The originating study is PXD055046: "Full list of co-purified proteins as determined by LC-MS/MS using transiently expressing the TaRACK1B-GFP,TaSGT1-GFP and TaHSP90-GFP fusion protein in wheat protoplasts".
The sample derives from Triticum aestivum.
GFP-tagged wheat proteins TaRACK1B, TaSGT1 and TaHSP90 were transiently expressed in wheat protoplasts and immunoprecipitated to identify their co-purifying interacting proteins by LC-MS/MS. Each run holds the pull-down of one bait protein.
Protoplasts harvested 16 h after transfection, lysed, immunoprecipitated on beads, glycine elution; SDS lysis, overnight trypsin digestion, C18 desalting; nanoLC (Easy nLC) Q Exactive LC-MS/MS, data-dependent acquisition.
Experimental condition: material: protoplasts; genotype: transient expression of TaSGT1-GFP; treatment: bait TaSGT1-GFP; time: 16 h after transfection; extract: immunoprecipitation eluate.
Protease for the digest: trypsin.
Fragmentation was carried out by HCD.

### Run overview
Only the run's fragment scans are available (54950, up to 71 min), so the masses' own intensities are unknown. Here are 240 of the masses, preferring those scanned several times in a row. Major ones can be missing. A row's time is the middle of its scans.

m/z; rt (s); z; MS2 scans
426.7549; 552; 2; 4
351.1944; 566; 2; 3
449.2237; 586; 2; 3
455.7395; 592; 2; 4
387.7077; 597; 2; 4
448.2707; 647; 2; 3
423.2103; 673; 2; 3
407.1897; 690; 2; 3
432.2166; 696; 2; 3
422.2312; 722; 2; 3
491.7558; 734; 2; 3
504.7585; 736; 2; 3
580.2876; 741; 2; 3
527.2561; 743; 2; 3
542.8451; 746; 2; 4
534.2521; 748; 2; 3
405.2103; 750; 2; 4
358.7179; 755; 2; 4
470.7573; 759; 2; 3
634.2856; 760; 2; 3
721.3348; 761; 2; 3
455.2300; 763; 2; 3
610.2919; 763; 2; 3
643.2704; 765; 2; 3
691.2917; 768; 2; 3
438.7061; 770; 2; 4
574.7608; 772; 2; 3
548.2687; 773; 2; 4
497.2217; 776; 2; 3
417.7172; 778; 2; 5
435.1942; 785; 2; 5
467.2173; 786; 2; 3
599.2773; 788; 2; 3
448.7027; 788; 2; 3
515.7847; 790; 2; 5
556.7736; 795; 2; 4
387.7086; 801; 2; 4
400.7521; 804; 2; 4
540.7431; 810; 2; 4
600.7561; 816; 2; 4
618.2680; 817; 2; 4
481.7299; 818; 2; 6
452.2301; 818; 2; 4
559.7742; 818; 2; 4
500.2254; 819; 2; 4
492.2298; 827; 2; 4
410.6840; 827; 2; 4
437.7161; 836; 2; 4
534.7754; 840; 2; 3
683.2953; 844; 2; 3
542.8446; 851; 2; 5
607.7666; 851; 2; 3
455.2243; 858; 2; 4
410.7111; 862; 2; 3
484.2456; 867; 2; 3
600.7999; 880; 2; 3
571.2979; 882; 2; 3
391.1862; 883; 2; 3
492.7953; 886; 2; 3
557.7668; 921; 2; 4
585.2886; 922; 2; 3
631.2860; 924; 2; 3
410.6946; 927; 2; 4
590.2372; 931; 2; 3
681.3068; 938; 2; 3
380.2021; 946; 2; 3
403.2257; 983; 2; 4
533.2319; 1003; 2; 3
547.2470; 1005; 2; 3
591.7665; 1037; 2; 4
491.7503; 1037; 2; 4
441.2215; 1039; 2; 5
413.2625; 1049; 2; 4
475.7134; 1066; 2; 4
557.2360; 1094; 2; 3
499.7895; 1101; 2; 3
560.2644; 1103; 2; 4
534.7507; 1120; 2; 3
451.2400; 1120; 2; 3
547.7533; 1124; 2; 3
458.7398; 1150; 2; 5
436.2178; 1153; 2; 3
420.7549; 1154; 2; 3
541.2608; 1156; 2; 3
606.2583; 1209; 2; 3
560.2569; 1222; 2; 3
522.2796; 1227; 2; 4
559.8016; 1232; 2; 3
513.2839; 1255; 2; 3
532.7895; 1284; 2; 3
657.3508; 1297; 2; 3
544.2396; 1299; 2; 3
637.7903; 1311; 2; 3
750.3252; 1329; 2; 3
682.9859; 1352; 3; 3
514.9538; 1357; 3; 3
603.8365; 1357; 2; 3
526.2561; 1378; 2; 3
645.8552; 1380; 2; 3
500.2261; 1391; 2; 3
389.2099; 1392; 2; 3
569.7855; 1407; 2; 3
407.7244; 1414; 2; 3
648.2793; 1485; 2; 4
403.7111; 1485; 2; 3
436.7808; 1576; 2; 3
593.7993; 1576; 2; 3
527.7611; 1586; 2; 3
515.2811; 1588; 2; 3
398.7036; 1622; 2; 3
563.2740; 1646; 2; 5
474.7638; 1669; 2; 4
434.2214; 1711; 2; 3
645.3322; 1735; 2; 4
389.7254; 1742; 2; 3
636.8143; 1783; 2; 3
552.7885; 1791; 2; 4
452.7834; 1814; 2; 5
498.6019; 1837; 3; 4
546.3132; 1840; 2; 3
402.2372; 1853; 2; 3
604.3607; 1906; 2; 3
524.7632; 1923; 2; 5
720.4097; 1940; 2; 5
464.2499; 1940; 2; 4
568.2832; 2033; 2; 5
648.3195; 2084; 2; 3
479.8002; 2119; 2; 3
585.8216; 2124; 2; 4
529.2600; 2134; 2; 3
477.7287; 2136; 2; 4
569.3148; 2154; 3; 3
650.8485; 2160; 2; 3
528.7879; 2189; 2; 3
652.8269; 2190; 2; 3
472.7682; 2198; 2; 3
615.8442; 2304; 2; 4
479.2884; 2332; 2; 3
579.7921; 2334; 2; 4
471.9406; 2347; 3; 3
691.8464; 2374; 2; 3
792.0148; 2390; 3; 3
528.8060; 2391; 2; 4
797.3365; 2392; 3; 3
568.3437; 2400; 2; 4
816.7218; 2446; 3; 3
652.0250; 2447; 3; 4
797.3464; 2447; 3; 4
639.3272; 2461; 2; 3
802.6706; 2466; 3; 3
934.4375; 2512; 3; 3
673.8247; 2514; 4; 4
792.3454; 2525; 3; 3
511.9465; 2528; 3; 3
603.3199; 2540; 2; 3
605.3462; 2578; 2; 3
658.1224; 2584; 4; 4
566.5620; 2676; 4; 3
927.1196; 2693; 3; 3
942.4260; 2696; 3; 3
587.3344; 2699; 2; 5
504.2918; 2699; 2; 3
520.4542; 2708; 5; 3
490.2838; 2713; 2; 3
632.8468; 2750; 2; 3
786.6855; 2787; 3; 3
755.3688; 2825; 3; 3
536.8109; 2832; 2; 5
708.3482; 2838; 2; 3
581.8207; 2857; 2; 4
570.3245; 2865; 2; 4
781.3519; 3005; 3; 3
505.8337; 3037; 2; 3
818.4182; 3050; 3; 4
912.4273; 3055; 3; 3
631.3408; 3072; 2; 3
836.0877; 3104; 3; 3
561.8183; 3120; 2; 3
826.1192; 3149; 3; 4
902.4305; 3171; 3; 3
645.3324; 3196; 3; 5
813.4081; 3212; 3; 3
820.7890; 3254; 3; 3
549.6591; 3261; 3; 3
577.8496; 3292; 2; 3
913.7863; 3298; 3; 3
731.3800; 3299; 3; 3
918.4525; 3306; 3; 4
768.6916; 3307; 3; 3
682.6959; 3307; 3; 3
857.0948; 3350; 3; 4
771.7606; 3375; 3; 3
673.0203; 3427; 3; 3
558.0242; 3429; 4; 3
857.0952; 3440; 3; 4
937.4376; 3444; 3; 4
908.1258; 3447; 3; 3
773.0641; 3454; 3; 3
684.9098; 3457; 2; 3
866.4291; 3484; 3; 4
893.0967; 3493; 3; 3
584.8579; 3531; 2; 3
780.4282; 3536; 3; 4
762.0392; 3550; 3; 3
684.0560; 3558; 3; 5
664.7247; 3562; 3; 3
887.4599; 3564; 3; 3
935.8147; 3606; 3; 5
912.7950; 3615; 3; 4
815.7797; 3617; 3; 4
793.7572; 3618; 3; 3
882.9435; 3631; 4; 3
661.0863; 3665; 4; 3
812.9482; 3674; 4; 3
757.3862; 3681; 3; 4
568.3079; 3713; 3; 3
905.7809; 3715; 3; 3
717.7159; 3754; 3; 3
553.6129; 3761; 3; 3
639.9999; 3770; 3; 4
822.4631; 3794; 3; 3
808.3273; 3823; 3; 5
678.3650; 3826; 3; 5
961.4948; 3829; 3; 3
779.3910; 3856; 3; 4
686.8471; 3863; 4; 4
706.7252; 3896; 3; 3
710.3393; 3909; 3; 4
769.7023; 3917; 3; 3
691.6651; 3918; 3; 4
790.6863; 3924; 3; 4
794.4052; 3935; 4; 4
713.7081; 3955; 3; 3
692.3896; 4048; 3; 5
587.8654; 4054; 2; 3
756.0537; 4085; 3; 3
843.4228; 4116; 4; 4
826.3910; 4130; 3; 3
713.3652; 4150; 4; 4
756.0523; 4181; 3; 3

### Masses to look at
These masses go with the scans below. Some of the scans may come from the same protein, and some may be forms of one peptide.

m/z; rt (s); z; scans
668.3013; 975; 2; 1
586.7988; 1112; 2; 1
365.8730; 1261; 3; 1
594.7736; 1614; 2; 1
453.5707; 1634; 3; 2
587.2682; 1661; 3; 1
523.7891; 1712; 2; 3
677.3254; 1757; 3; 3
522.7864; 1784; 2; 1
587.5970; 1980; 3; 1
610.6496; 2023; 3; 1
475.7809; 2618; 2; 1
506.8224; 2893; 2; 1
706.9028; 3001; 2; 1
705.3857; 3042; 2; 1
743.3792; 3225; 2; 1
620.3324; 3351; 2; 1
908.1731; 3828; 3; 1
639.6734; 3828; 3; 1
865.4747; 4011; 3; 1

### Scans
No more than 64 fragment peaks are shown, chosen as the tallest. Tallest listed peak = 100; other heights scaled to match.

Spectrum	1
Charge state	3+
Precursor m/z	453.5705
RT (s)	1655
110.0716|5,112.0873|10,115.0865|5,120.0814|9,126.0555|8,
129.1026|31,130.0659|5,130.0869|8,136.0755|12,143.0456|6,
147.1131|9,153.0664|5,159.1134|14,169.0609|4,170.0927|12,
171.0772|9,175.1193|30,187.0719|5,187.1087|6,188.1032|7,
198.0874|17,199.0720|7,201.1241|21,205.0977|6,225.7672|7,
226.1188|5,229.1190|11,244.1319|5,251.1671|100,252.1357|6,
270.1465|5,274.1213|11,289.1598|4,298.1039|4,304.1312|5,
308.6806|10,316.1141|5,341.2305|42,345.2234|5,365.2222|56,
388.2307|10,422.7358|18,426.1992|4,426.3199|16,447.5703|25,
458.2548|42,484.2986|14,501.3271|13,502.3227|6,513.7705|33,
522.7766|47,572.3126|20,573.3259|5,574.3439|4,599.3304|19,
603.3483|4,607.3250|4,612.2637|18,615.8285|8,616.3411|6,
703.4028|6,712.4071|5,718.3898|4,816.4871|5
Possible peptides: unassigned

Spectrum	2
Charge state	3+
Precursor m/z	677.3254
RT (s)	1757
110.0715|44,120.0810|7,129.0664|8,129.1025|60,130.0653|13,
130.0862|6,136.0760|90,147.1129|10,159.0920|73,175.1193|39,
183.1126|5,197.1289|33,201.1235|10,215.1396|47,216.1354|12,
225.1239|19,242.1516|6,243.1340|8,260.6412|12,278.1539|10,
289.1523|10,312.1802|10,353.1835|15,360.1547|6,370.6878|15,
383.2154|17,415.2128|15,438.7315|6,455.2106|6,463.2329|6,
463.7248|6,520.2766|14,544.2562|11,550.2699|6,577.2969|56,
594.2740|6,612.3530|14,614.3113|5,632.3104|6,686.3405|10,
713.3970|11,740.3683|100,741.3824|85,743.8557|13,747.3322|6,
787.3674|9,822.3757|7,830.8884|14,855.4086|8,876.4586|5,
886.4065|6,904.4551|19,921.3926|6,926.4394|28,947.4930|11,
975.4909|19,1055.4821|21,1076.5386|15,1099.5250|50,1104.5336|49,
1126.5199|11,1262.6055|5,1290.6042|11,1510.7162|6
Possible peptides:
1. LRDINEYAEWYGHAHR, 99%
From: Probable N-acetyl-gamma-glutamyl-phosphate reductase, chloroplastic (LOC123091148, A0A3B6IP32)
Peak annotations: 136.0760 (imm(Y)) | 159.0920 (imm(W)) | 577.2969 (y5) | 1104.5336 (b9) | 110.0715 (imm(H)) | 175.1193 (y1) | 926.4394 (y7) | 1055.4821 (y8) | 975.4909 (b8) | 904.4551 (b7) | 383.2154 (y3) | 370.6878 (y6++) | 1076.5386 (a9) | 612.3530 (b5) | 520.2766 (y4) | 260.6412 (y4++) | 1126.5199 (y9) | 947.4930 (a8) | 544.2562 (b9-NH3++) | 1290.6042 (b10) | 289.1523 (y5++) | 312.1802 (y2) | 455.2106 (y7-NH3++) | 463.7248 (y7++) | 876.4586 (a7)

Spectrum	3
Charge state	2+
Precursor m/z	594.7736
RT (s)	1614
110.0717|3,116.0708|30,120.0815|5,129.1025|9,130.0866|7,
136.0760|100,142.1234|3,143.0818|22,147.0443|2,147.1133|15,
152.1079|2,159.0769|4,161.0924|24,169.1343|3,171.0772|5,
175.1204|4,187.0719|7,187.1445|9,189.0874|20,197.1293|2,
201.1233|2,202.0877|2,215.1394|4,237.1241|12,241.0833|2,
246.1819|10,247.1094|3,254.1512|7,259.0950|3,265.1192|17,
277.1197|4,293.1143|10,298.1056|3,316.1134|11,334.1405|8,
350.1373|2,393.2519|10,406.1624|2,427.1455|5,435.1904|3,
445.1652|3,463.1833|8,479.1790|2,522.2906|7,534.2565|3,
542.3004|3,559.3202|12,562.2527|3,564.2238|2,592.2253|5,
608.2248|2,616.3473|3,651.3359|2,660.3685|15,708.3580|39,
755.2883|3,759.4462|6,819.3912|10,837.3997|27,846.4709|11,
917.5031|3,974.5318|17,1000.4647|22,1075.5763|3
Possible peptides:
1. STYEGEEFVK, 99%
From: Probable N-acetyl-gamma-glutamyl-phosphate reductase, chloroplastic (LOC123091148, A0A3B6IP32)
Peak annotations: 136.0760 (imm(Y)) | 708.3580 (y6) | 837.3997 (y7) | 161.0924 (a2) | 1000.4647 (y8) | 189.0874 (b2) | 265.1192 (TY internal) | 147.1133 (y1) | 237.1241 (TY-CO internal) | 316.1134 (EGE internal) | 246.1819 (y2) | 819.3912 (y7-H2O) | 293.1143 (YE internal) | 393.2519 (y3) | 129.1025 (y1-H2O) | 334.1405 (b3-H2O) | 463.1833 (b4-H2O) | 130.0866 (y1-NH3) | 522.2906 (y4) | 187.0719 (EG internal) | 171.0772 (b2-H2O) | 120.0815 (imm(F)) | 159.0769 (EG-CO internal) | 277.1197 (EF internal) | 298.1056 (EGE-H2O internal) | 247.1094 (TY-H2O internal) | 259.0950 (EE internal) | 406.1624 (EEF internal) | 651.3359 (y5) | 479.1790 (YEGE internal) | 350.1373 (YEG internal) | 241.0833 (EE-H2O internal)

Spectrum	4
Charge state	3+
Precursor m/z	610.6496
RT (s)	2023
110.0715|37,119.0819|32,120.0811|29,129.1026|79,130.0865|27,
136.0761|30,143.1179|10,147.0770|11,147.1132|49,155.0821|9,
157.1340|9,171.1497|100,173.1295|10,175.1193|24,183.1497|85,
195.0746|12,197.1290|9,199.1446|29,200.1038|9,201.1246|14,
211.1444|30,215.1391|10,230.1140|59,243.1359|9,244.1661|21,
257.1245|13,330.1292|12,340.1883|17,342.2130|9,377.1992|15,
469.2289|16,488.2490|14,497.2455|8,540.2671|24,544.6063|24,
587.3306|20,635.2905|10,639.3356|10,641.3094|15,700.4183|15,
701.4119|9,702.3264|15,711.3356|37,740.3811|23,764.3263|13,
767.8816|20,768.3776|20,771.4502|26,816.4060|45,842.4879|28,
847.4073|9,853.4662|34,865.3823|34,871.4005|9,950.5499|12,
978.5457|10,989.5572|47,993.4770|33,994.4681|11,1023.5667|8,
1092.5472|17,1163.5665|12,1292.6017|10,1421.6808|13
Possible peptides:
1. VVPIEEAVKTEEETEK, 99%
From: Cleavage and polyadenylation specificity factor subunit 3-I (CFC21_054018, A0A9R1GDN4)
Peak annotations: 171.1497 (a2) | 129.1026 (y1-H2O) | 147.1132 (y1) | 816.4060 (y14++) | 711.3356 (y12++) | 865.3823 (y7) | 993.4770 (y8) | 199.1446 (b2) | 130.0865 (y1-NH3) | 540.2671 (PIEEA internal) | 544.6063 (y14+++) | 768.3776 (y13++ iso1) | 767.8816 (y13++) | 1092.5472 (y9) | 340.1883 (PIE internal) | 469.2289 (PIEE internal) | 377.1992 (y3) | 702.3264 (y12-H2O++) | 764.3263 (y6) | 1421.6808 (y12) | 330.1292 (EEA internal) | 1163.5665 (y10) | 639.3356 (PIEEAV internal) | 635.2905 (y5) | 497.2455 (y8++)

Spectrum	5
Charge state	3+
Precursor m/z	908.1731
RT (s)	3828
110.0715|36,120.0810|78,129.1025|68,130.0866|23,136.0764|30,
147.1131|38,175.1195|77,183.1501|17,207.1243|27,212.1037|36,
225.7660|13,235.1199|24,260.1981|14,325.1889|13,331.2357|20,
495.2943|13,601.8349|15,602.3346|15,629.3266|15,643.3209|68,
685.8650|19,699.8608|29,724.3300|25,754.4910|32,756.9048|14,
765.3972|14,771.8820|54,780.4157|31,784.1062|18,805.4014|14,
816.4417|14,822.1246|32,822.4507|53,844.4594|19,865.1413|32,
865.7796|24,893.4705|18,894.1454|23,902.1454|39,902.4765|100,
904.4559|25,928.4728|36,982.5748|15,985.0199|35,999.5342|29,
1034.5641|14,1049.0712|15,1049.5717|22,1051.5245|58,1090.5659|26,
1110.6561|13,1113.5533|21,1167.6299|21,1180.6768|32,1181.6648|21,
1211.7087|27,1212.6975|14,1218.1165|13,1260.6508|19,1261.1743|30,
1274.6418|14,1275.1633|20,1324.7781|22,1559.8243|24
Possible peptides:
1. KAGEQFGSVFPHLITQDLPNLVAIK, 99%
From: Probable N-acetyl-gamma-glutamyl-phosphate reductase, chloroplastic (LOC123091148, A0A3B6IP32)
Peak annotations: 120.0810 (b3-H2O++) | 129.1025 (y1-H2O) | 643.3209 (b12++) | 1051.5245 (b10) | 147.1131 (y1) | 110.0715 (imm(H)) | 928.4728 (b17++) | 985.0199 (b18++) | 754.4910 (y7) | 699.8608 (b13++) | 1211.7087 (y11) | 1090.5659 (b20++) | 904.4559 (b9) | 130.0866 (y1-NH3) | 1324.7781 (y12) | 331.2357 (y3) | 260.1981 (y2) | 325.1889 (LPN internal) | 495.2943 (PNLVA internal) | 1110.6561 (y10)

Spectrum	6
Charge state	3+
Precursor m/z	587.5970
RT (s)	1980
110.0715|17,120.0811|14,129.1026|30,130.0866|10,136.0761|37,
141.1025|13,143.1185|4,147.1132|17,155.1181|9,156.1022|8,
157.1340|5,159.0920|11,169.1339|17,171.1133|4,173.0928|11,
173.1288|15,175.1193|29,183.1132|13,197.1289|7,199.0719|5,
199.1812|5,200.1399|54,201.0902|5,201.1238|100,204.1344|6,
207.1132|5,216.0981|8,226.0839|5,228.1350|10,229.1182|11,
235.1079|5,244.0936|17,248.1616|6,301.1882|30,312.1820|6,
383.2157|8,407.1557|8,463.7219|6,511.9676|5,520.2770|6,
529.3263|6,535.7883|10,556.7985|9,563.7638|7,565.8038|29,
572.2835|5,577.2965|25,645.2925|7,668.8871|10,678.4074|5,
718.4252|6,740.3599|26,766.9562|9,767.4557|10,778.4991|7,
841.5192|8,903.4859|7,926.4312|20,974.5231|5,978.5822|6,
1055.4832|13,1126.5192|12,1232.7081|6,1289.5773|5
Against scan 2, this peptide measures about 269.19 Da lighter. Recurring here: scan 2's y2, y3, y4, y5, y7, y7++, y8 and y9.
Possible peptides:
1. DINEYAEWYGHAHR, 99%
From: Probable N-acetyl-gamma-glutamyl-phosphate reductase, chloroplastic (LOC123091148, A0A3B6IP32)
Peak annotations: 201.1238 (a2) | 200.1399 (IN-CO internal) | 136.0761 (imm(Y)) | 175.1193 (y1) | 740.3599 (y6) | 577.2965 (y5) | 926.4312 (y7) | 244.0936 (NE internal) | 110.0715 (imm(H)) | 1055.4832 (y8) | 1126.5192 (y9) | 159.0920 (imm(W)) | 229.1182 (b2) | 228.1350 (IN internal) | 216.0981 (NE-CO internal) | 383.2157 (y3) | 407.1557 (NEY internal) | 563.7638 (y9++) | 645.2925 (y10++) | 463.7219 (y7++) | 312.1820 (y2) | 520.2770 (y4) | 226.0839 (NE-H2O internal) | 207.1132 (YA-CO internal) | 235.1079 (YA internal) | 1289.5773 (y10)

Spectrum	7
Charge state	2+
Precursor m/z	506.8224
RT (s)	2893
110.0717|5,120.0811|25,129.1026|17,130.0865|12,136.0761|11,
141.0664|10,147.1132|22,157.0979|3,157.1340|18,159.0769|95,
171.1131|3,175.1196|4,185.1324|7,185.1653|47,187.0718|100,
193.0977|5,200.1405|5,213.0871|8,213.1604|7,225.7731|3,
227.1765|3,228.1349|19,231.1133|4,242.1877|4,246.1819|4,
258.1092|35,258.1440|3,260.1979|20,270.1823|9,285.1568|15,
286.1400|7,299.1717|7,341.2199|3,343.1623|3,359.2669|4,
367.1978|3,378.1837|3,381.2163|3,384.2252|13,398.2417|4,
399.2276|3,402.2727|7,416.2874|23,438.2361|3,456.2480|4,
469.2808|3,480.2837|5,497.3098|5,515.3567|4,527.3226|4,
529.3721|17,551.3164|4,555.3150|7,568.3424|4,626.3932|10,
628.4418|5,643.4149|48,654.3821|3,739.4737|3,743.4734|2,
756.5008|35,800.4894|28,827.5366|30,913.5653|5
Possible peptides:
1. VIGDLIGVVK, 99%
From: Adenylosuccinate synthetase, chloroplastic (O24396)
Peak annotations: 185.1653 (a2) | 800.4894 (y8) | 147.1132 (y1) | 129.1026 (y1-H2O) | 130.0865 (y1-NH3) | 270.1823 (b3) | 402.2727 (y4) | 213.1604 (b2) | 628.4418 (y6) | 480.2837 (b5-H2O) | 515.3567 (y5) | 246.1819 (y2) | 242.1877 (a3) | 367.1978 (b4-H2O) | 743.4734 (y7)

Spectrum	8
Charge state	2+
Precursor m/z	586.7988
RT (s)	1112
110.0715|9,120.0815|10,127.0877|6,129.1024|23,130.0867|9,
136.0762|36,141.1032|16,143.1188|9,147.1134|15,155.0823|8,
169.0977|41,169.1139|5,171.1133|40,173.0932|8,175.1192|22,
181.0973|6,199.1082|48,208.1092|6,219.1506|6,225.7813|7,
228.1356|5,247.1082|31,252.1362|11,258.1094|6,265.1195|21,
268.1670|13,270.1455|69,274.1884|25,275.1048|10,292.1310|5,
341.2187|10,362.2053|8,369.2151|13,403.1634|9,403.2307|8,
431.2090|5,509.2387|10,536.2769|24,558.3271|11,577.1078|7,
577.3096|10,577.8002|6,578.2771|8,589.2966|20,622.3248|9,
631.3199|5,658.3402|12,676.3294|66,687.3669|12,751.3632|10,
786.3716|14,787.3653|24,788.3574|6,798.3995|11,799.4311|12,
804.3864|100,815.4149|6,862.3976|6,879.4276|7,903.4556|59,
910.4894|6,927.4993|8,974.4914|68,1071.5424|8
Possible peptides:
1. TPAVQSGEEVR, 99%
From: Probable N-acetyl-gamma-glutamyl-phosphate reductase, chloroplastic (LOC123091148, A0A3B6IP32)
Peak annotations: 804.3864 (y7) | 270.1455 (b3) | 974.4914 (y9) | 676.3294 (y6) | 903.4556 (y8) | 199.1082 (b2) | 169.0977 (PA internal) | 171.1133 (a2) | 274.1884 (y2) | 787.3653 (y7-NH3) | 536.2769 (y10++) | 175.1192 (y1) | 589.2966 (y5) | 141.1032 (PA-CO internal) | 786.3716 (y7-H2O) | 268.1670 (PAV internal) | 369.2151 (b4) | 252.1362 (b3-H2O) | 341.2187 (a4) | 1071.5424 (y10) | 403.2307 (y3) | 577.8002 (parent-H2O++) | 181.0973 (b2-H2O) | 228.1356 (VQ internal)

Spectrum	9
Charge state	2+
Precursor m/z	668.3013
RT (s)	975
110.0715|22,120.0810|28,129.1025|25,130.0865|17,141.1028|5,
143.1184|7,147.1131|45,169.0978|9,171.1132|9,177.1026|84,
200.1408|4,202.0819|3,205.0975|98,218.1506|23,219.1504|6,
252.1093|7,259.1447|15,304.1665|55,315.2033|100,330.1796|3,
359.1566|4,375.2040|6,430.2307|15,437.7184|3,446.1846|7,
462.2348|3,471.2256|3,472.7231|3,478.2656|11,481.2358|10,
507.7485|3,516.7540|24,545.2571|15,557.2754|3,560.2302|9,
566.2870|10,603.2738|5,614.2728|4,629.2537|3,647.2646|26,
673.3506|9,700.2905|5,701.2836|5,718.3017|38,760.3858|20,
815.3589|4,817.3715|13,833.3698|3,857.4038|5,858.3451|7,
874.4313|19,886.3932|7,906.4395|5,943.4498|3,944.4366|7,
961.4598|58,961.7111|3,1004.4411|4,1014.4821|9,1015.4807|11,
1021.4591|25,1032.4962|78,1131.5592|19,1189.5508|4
Possible peptides:
1. HNAYQEDPYAK, 60%
From: Uncharacterized protein (LOC123146363, A0A3B6QLI9), if the peptide is right
Peak annotations: 147.1131 (y1) | 129.1025 (y1-H2O) | 218.1506 (y2) | 110.0715 (imm(H)) | 130.0865 (y1-NH3) | 478.2656 (y4) | 252.1093 (b2) | 858.3451 (b7) | 200.1408 (y2-H2O) | 614.2728 (b5) | 833.3698 (y7-NH3)

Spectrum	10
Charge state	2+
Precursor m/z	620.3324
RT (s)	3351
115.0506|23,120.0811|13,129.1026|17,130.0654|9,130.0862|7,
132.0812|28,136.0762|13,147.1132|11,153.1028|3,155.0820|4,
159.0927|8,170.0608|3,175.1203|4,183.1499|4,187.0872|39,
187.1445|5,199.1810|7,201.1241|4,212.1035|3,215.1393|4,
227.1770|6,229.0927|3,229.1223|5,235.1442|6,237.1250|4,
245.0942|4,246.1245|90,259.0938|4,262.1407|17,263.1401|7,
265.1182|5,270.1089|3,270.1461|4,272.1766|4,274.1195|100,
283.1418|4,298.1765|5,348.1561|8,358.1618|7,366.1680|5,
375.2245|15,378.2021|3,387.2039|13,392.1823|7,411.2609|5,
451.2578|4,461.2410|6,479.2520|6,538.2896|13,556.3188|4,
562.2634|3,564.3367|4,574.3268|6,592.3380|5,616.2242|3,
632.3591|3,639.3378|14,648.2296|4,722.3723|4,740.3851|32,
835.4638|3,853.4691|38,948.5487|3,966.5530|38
Possible peptides:
1. SWLLTTYLDK, 80%
2. SWLITTYLDK, 20%
Peak annotations under the best match: 274.1195 (b2) | 246.1245 (a2) | 853.4691 (y7) | 966.5530 (y8) | 740.3851 (y6) | 262.1407 (y2) | 129.1026 (y1-H2O) | 375.2245 (y3) | 639.3378 (y5) | 538.2896 (y4) | 387.2039 (b3) | 136.0762 (imm(Y)) | 147.1132 (y1) | 159.0927 (imm(W)) | 348.1561 (TTY-H2O internal) | 130.0862 (y1-NH3) | 392.1823 (YLD internal) | 199.1810 (LL-CO internal) | 479.2520 (LTTY internal) | 227.1770 (LL internal) | 187.1445 (LT-CO internal) | 366.1680 (TTY internal) | 265.1182 (TY internal) | 215.1393 (LT internal) | 237.1250 (TY-CO internal) | 722.3723 (y6-H2O) | 948.5487 (y8-H2O) | 835.4638 (y7-H2O) | 378.2021 (TYL internal)

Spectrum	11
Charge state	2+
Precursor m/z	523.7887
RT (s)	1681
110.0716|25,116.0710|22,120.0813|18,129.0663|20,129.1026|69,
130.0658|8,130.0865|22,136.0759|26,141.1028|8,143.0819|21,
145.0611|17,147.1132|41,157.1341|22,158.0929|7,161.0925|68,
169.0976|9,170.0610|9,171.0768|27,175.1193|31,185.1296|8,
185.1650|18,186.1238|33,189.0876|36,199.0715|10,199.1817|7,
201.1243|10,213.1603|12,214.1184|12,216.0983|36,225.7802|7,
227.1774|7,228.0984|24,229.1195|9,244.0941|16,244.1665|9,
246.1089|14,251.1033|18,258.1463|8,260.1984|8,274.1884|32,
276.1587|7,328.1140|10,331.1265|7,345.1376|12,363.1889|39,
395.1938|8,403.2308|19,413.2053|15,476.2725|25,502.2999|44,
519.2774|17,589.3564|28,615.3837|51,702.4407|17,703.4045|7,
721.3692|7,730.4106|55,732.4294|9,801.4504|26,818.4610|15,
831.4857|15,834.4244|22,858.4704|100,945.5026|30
Possible peptides:
1. TNELIISEK, 99%
From: S1 motif domain-containing protein (LOC123142269, A0A3B5Z3Y2)
Peak annotations: 129.1026 (y1-H2O) | 147.1132 (y1) | 363.1889 (y3) | 216.0983 (b2) | 589.3564 (y5) | 476.2725 (y4) | 130.0865 (y1-NH3) | 702.4407 (y6) | 831.4857 (y7) | 345.1376 (b3) | 328.1140 (b3-NH3) | 199.0715 (b2-NH3) | 258.1463 (y2-H2O) | 276.1587 (y2)
Probable co-eluting peptide: TSGADLVEVR, charge 2, m/z 523.78; its peaks: 175.1193 (y1) | 189.0876 (b2) | 246.1089 (b3) | 274.1884 (y2) | 403.2308 (y3) | 502.2999 (y4) | 615.3837 (y5) | 730.4106 (y6) | 801.4504 (y7) | 858.4704 (y8) | 945.5026 (y9)

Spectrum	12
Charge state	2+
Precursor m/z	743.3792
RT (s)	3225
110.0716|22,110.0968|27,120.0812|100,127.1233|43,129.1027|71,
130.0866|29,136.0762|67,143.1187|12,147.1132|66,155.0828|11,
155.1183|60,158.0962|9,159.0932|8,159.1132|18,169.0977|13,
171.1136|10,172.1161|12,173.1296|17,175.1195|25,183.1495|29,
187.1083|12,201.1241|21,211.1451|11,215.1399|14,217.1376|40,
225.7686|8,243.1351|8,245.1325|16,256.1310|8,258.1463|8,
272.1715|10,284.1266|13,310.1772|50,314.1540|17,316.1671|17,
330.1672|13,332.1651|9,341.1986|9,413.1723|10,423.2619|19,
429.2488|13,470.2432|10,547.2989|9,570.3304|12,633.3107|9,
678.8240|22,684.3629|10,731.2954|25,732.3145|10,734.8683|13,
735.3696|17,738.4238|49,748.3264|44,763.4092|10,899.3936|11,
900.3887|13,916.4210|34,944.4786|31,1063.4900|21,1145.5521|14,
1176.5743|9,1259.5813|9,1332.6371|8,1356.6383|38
Possible peptides: no reliable match

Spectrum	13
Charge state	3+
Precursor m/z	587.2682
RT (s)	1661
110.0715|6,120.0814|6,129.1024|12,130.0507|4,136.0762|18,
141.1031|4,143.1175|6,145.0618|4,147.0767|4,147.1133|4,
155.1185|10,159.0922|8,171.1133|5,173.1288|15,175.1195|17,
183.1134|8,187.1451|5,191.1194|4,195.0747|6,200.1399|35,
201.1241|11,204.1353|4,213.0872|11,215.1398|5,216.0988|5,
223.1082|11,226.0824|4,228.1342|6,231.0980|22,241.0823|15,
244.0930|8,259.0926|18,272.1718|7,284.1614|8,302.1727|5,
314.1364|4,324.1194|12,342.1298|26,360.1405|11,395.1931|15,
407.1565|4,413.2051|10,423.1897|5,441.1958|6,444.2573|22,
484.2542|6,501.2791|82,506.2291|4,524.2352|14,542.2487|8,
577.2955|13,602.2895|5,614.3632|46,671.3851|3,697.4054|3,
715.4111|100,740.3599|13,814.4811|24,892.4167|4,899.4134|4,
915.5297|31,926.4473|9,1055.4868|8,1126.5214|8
Possible peptides:
1. NINEYAEWYGHAHR, 99%
From: a variant or close relative of Probable N-acetyl-gamma-glutamyl-phosphate reductase, chloroplastic (LOC123091148, A0A3B6IP32)
Peak annotations: 200.1399 (a2) | 136.0762 (imm(Y)) | 175.1195 (y1) | 740.3599 (y6) | 577.2955 (y5) | 926.4473 (y7) | 1126.5214 (y9) | 159.0922 (imm(W)) | 1055.4868 (y8) | 110.0715 (imm(H)) | 228.1342 (b2)
Probable co-eluting peptide: EETVTLGPATR, charge 2, m/z 587.31; its peaks: 259.0926 (b2) | 360.1405 (b3) | 444.2573 (y4) | 501.2791 (y5) | 614.3632 (y6) | 715.4111 (y7) | 814.4811 (y8) | 915.5297 (y9)

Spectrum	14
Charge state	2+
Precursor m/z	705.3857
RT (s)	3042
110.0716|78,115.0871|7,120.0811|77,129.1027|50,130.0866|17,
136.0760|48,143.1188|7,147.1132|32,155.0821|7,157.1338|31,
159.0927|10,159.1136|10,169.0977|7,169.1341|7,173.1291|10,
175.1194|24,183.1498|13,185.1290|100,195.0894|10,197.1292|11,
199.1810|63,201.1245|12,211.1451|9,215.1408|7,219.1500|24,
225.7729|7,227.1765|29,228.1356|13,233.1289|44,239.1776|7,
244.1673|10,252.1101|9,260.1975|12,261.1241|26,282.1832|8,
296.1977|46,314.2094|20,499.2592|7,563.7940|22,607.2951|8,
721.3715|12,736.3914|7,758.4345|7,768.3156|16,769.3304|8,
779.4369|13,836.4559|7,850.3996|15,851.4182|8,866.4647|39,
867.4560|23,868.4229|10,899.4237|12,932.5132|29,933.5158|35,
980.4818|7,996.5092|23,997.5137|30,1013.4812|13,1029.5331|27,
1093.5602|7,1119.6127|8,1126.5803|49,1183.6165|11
Possible peptides:
1. IAVPYSGSFEVIK, 65%
2. LAVPYSGSFEVIK, 35%
From: Cleavage and polyadenylation specificity factor subunit 3-I (CFC21_054018, A0A9R1GDN4)
Peak annotations under the best match: 185.1290 (b2) | 120.0811 (imm(F)) | 129.1027 (y1-H2O) | 1126.5803 (y10) | 136.0760 (imm(Y)) | 866.4647 (y8) | 147.1132 (y1) | 157.1338 (a2) | 1029.5331 (y9) | 563.7940 (y10++) | 130.0866 (y1-NH3) | 779.4369 (y7) | 260.1975 (y2)

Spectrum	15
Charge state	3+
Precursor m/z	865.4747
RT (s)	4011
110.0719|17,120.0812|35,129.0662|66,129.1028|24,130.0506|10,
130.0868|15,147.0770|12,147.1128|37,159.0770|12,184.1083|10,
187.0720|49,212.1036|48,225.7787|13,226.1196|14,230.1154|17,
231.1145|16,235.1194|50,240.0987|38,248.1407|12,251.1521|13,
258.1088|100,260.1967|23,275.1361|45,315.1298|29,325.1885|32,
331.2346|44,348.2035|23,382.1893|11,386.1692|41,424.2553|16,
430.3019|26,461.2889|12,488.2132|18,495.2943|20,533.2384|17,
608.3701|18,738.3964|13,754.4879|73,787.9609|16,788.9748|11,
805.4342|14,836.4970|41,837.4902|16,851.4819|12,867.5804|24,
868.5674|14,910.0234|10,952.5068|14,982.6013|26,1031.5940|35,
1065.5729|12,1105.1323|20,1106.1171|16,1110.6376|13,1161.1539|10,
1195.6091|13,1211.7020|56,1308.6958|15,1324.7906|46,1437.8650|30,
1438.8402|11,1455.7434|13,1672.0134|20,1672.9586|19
Compared with scan 5, this peptide measures about 128.10 Da lighter. Shared peaks include scan 5's y1, y2, y3, y7, y10, y11 and y12.
Possible peptides:
1. AGEQFGSVFPHLITQDLPNLVAIK, 99%
From: Probable N-acetyl-gamma-glutamyl-phosphate reductase, chloroplastic (LOC123091148, A0A3B6IP32)
Peak annotations: 258.1088 (b3) | 754.4879 (y7) | 129.0662 (b2) | 1211.7020 (y11) | 235.1194 (PH internal) | 187.0720 (GE internal) | 212.1036 (PN internal) | 1324.7906 (y12) | 331.2346 (y3) | 836.4970 (y15++) | 386.1692 (b4) | 240.0987 (b3-H2O) | 147.1128 (y1) | 1031.5940 (y19++) | 120.0812 (imm(F)) | 325.1885 (LPN internal) | 1437.8650 (y13) | 315.1298 (GEQ internal) | 430.3019 (y4) | 982.6013 (y9) | 867.5804 (y8) | 129.1028 (y1-H2O) | 260.1967 (y2) | 348.2035 (PHL internal) | 495.2943 (PNLVA internal) | 1105.1323 (y20++) | 533.2384 (b5) | 110.0719 (imm(H)) | 230.1154 (a3) | 424.2553 (PNLV internal) | 787.9609 (y14++) | 130.0868 (y1-NH3) | 1110.6376 (y10) | 251.1521 (HL internal) | 461.2889 (PHLI internal) | 159.0770 (GE-CO internal) | 382.1893 (FPH internal) | 910.0234 (y16++) | 184.1083 (PN-CO internal)

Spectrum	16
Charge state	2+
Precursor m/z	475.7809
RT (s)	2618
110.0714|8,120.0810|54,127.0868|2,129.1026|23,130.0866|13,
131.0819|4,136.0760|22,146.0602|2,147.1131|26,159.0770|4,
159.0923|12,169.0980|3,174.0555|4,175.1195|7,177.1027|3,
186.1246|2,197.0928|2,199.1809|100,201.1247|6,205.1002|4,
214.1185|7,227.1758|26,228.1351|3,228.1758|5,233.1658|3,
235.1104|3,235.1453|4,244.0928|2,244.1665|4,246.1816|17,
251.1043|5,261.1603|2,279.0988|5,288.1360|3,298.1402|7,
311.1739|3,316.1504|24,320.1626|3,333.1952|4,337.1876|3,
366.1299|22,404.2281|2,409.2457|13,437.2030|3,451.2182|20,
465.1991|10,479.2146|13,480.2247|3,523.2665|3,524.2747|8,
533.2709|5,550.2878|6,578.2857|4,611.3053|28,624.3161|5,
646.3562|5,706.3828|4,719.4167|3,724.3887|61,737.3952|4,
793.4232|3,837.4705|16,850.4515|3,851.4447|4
Possible peptides:
1. LLLSDYVK, 99%
From: Cleavage and polyadenylation specificity factor subunit 3-I (CFC21_054018, A0A9R1GDN4)
Peak annotations: 199.1809 (a2) | 724.3887 (y6) | 611.3053 (y5) | 227.1758 (b2) | 147.1131 (y1) | 316.1504 (LSD internal) | 129.1026 (y1-H2O) | 136.0760 (imm(Y)) | 366.1299 (SDY internal) | 246.1816 (y2) | 837.4705 (y7) | 479.2146 (LSDY internal) | 130.0866 (y1-NH3) | 409.2457 (y3) | 465.1991 (SDYV internal) | 524.2747 (y4) | 298.1402 (LSD-H2O internal) | 201.1247 (LS internal) | 251.1043 (DY-CO internal) | 279.0988 (DY internal) | 706.3828 (y6-H2O)

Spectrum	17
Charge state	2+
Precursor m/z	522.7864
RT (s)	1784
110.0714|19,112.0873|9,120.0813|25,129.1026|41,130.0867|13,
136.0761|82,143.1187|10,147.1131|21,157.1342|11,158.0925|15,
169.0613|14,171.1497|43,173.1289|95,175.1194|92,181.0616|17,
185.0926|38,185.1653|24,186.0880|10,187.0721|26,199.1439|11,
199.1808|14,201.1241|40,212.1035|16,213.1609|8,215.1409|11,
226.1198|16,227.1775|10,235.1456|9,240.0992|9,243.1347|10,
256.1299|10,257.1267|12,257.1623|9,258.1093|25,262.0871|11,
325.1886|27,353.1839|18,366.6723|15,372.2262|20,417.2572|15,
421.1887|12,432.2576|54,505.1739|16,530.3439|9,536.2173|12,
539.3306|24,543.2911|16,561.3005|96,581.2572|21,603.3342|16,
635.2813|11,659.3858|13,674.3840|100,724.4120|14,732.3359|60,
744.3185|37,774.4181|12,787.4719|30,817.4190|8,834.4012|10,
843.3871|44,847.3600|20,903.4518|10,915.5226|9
Possible peptides:
1. EGALLEGTVR, 99%
From: S1 motif domain-containing protein (LOC123142269, A0A3B5Z3Y2)
Peak annotations: 674.3840 (y6) | 561.3005 (y5) | 175.1194 (y1) | 432.2576 (y4) | 787.4719 (y7) | 187.0721 (b2) | 258.1093 (b3) | 353.1839 (b4-H2O) | 543.2911 (y5-H2O) | 158.0925 (y1-NH3) | 169.0613 (b2-H2O) | 112.0873 (imm(R-NH3)) | 257.1623 (y2-NH3) | 240.0992 (b3-H2O) | 915.5226 (y9)
Probable co-eluting peptide: VVDPVDMDR, charge 2, m/z 523.25; its peaks: 199.1439 (b2) | 421.1887 (y3) | 536.2173 (y4) | 635.2813 (y5) | 732.3359 (y6) | 847.3600 (y7)

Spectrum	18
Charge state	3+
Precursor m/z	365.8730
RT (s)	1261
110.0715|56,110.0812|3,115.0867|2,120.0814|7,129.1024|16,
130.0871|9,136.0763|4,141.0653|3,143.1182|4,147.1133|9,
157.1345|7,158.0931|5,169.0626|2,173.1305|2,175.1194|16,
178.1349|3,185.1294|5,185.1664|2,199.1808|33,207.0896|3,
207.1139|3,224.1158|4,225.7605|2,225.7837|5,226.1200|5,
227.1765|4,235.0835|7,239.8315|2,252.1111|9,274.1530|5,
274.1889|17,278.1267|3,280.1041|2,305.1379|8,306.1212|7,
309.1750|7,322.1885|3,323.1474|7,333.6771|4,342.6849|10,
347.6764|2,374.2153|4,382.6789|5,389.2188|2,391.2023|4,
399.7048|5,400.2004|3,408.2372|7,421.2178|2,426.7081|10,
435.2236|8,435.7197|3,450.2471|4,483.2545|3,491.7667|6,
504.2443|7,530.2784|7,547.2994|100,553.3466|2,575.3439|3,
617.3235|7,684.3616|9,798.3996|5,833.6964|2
Possible peptides:
1. LLANHPQFR, 99%
From: Probable N-acetyl-gamma-glutamyl-phosphate reductase, chloroplastic (LOC123091148, A0A3B6IP32)
Peak annotations: 547.2994 (y4) | 110.0715 (imm(H)) | 199.1808 (a2) | 175.1194 (y1) | 426.7081 (y7-NH3++) | 342.6849 (y5++) | 684.3616 (y5) | 252.1111 (NH internal) | 435.2236 (y7++) | 120.0814 (imm(F)) | 157.1345 (LA-CO internal) | 530.2784 (y4-NH3) | 323.1474 (ANH internal) | 491.7667 (y8++) | 274.1530 (y4++) | 226.1200 (PQ internal) | 185.1294 (LA internal) | 158.0931 (y1-NH3) | 399.7048 (y6++) | 798.3996 (y6) | 224.1158 (NH-CO internal) | 227.1765 (b2) | 450.2471 (y3) | 322.1885 (y2) | 483.2545 (y8-NH3++)

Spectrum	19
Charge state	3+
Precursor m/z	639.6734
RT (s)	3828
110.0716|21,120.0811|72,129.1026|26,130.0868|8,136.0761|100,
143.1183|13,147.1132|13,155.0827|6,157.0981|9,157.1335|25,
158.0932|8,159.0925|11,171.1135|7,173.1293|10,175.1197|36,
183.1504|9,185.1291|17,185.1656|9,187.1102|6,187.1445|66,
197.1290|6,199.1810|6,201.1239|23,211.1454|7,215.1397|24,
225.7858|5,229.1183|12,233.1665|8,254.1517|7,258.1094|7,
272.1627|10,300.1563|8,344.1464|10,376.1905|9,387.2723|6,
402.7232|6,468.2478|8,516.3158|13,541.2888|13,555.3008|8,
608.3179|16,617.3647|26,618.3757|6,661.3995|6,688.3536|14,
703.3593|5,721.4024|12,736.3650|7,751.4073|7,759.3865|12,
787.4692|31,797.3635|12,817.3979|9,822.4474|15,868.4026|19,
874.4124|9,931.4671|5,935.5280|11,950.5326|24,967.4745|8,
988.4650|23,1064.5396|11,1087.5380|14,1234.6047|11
Possible peptides:
1. APELQEEAVYGLTEVLR, 99%
From: Probable N-acetyl-gamma-glutamyl-phosphate reductase, chloroplastic (LOC123091148, A0A3B6IP32)
Peak annotations: 136.0761 (imm(Y)) | 175.1197 (y1) | 787.4692 (y7) | 617.3647 (y5) | 950.5326 (y8) | 868.4026 (b8) | 516.3158 (y4) | 797.3635 (b7) | 158.0932 (y1-NH3) | 468.2478 (PELQ internal) | 967.4745 (b9) | 300.1563 (EAV internal) | 387.2723 (y3)
Probable co-eluting peptide: LASLADLFVNDAFGTAHR, charge 3, m/z 640.00; its peaks: 185.1291 (b2) | 272.1627 (b3) | 541.2888 (y5) | 688.3536 (y6) | 759.3865 (y7) | 874.4124 (y8) | 988.4650 (y9) | 1087.5380 (y10) | 1234.6047 (y11)

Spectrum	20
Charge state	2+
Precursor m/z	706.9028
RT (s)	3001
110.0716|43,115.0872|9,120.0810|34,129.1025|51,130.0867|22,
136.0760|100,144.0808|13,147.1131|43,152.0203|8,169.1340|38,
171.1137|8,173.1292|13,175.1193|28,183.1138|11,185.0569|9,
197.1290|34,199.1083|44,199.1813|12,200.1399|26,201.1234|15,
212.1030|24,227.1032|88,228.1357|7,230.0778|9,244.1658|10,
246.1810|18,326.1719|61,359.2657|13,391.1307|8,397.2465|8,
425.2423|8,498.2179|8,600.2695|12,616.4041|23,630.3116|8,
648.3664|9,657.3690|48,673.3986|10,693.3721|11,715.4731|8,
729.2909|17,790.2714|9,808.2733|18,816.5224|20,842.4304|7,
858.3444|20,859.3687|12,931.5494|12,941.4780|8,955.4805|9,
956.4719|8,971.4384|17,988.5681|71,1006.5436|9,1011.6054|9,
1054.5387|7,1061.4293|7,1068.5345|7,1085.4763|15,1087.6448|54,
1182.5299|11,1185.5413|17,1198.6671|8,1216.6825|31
Possible peptides:
1. VPEVGDTVSGLLVK, 65%
2. VPEVGESVSGLLVK, 30%
From: Cleavage and polyadenylation specificity factor subunit 3-I (CFC21_054018, A0A9R1GDN4), if the peptide is right
Peak annotations under the best match: 988.5681 (y10) | 326.1719 (b3) | 1087.6448 (y11) | 129.1025 (y1-H2O) | 657.3690 (y13++) | 147.1131 (y1) | 169.1340 (a2) | 197.1290 (b2) | 1216.6825 (y12) | 616.4041 (y6) | 130.0867 (y1-NH3) | 816.5224 (y8) | 246.1810 (y2) | 359.2657 (y3) | 931.5494 (y9) | 648.3664 (y13-H2O++) | 715.4731 (y7) | 397.2465 (a4) | 498.2179 (PEVGD internal) | 1198.6671 (y12-H2O) | 425.2423 (b4) | 1054.5387 (b11)

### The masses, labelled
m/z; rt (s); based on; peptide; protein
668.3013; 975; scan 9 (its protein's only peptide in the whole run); HNAYQEDPYAK (uncertain); Uncharacterized protein (A0A3B6QLI9), if the peptide is right (rests on one peptide)
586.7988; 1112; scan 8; TPAVQSGEEVR; Probable N-acetyl-gamma-glutamyl-phosphate reductase, chloroplastic (A0A3B6IP32)
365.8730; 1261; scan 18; LLANHPQFR; Probable N-acetyl-gamma-glutamyl-phosphate reductase, chloroplastic (A0A3B6IP32)
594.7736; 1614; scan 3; STYEGEEFVK; Probable N-acetyl-gamma-glutamyl-phosphate reductase, chloroplastic (A0A3B6IP32)
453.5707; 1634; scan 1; unknown; -
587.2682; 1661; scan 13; NINEYAEWYGHAHR; a variant or close relative of Probable N-acetyl-gamma-glutamyl-phosphate reductase, chloroplastic (A0A3B6IP32)
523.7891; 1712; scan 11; TNELIISEK; S1 motif domain-containing protein (A0A3B5Z3Y2)
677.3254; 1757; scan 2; LRDINEYAEWYGHAHR; Probable N-acetyl-gamma-glutamyl-phosphate reductase, chloroplastic (A0A3B6IP32)
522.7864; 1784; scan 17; EGALLEGTVR; S1 motif domain-containing protein (A0A3B5Z3Y2)
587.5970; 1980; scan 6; DINEYAEWYGHAHR; Probable N-acetyl-gamma-glutamyl-phosphate reductase, chloroplastic (A0A3B6IP32)
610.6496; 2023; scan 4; VVPIEEAVKTEEETEK; Cleavage and polyadenylation specificity factor subunit 3-I (A0A9R1GDN4)
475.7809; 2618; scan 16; LLLSDYVK; Cleavage and polyadenylation specificity factor subunit 3-I (A0A9R1GDN4)
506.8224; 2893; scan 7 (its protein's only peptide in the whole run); VIGDLIGVVK; Adenylosuccinate synthetase, chloroplastic (O24396) (rests on one peptide)
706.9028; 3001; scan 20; VPEVGDTVSGLLVK (uncertain); Cleavage and polyadenylation specificity factor subunit 3-I (A0A9R1GDN4), if the peptide is right
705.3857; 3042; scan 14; IAVPYSGSFEVIK (I or L uncertain); Cleavage and polyadenylation specificity factor subunit 3-I (A0A9R1GDN4)
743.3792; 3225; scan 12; unknown; -
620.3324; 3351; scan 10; SWLLTTYLDK (I or L uncertain); -
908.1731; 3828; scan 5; KAGEQFGSVFPHLITQDLPNLVAIK; Probable N-acetyl-gamma-glutamyl-phosphate reductase, chloroplastic (A0A3B6IP32)
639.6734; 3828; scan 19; APELQEEAVYGLTEVLR; Probable N-acetyl-gamma-glutamyl-phosphate reductase, chloroplastic (A0A3B6IP32)
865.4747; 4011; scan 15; AGEQFGSVFPHLITQDLPNLVAIK; Probable N-acetyl-gamma-glutamyl-phosphate reductase, chloroplastic (A0A3B6IP32)

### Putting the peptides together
- Scans 2, 3, 5, 6, 8, 13, 15, 18 and 19: 9 peptides of Probable N-acetyl-gamma-glutamyl-phosphate reductase, chloroplastic (LOC123091148, A0A3B6IP32) or of its close relatives.
- Scans 4, 14 and 16: 3 peptides of Cleavage and polyadenylation specificity factor subunit 3-I (CFC21_054018, A0A9R1GDN4). These scans cover residues 117-124, 524-536 and 604-619 of its 692 residues. Scan 20 may belong here too.
- Scans 11 and 17: 2 peptides of S1 motif domain-containing protein (LOC123142269, A0A3B5Z3Y2). These scans cover residues 342-350 and 360-369 of its 514 residues.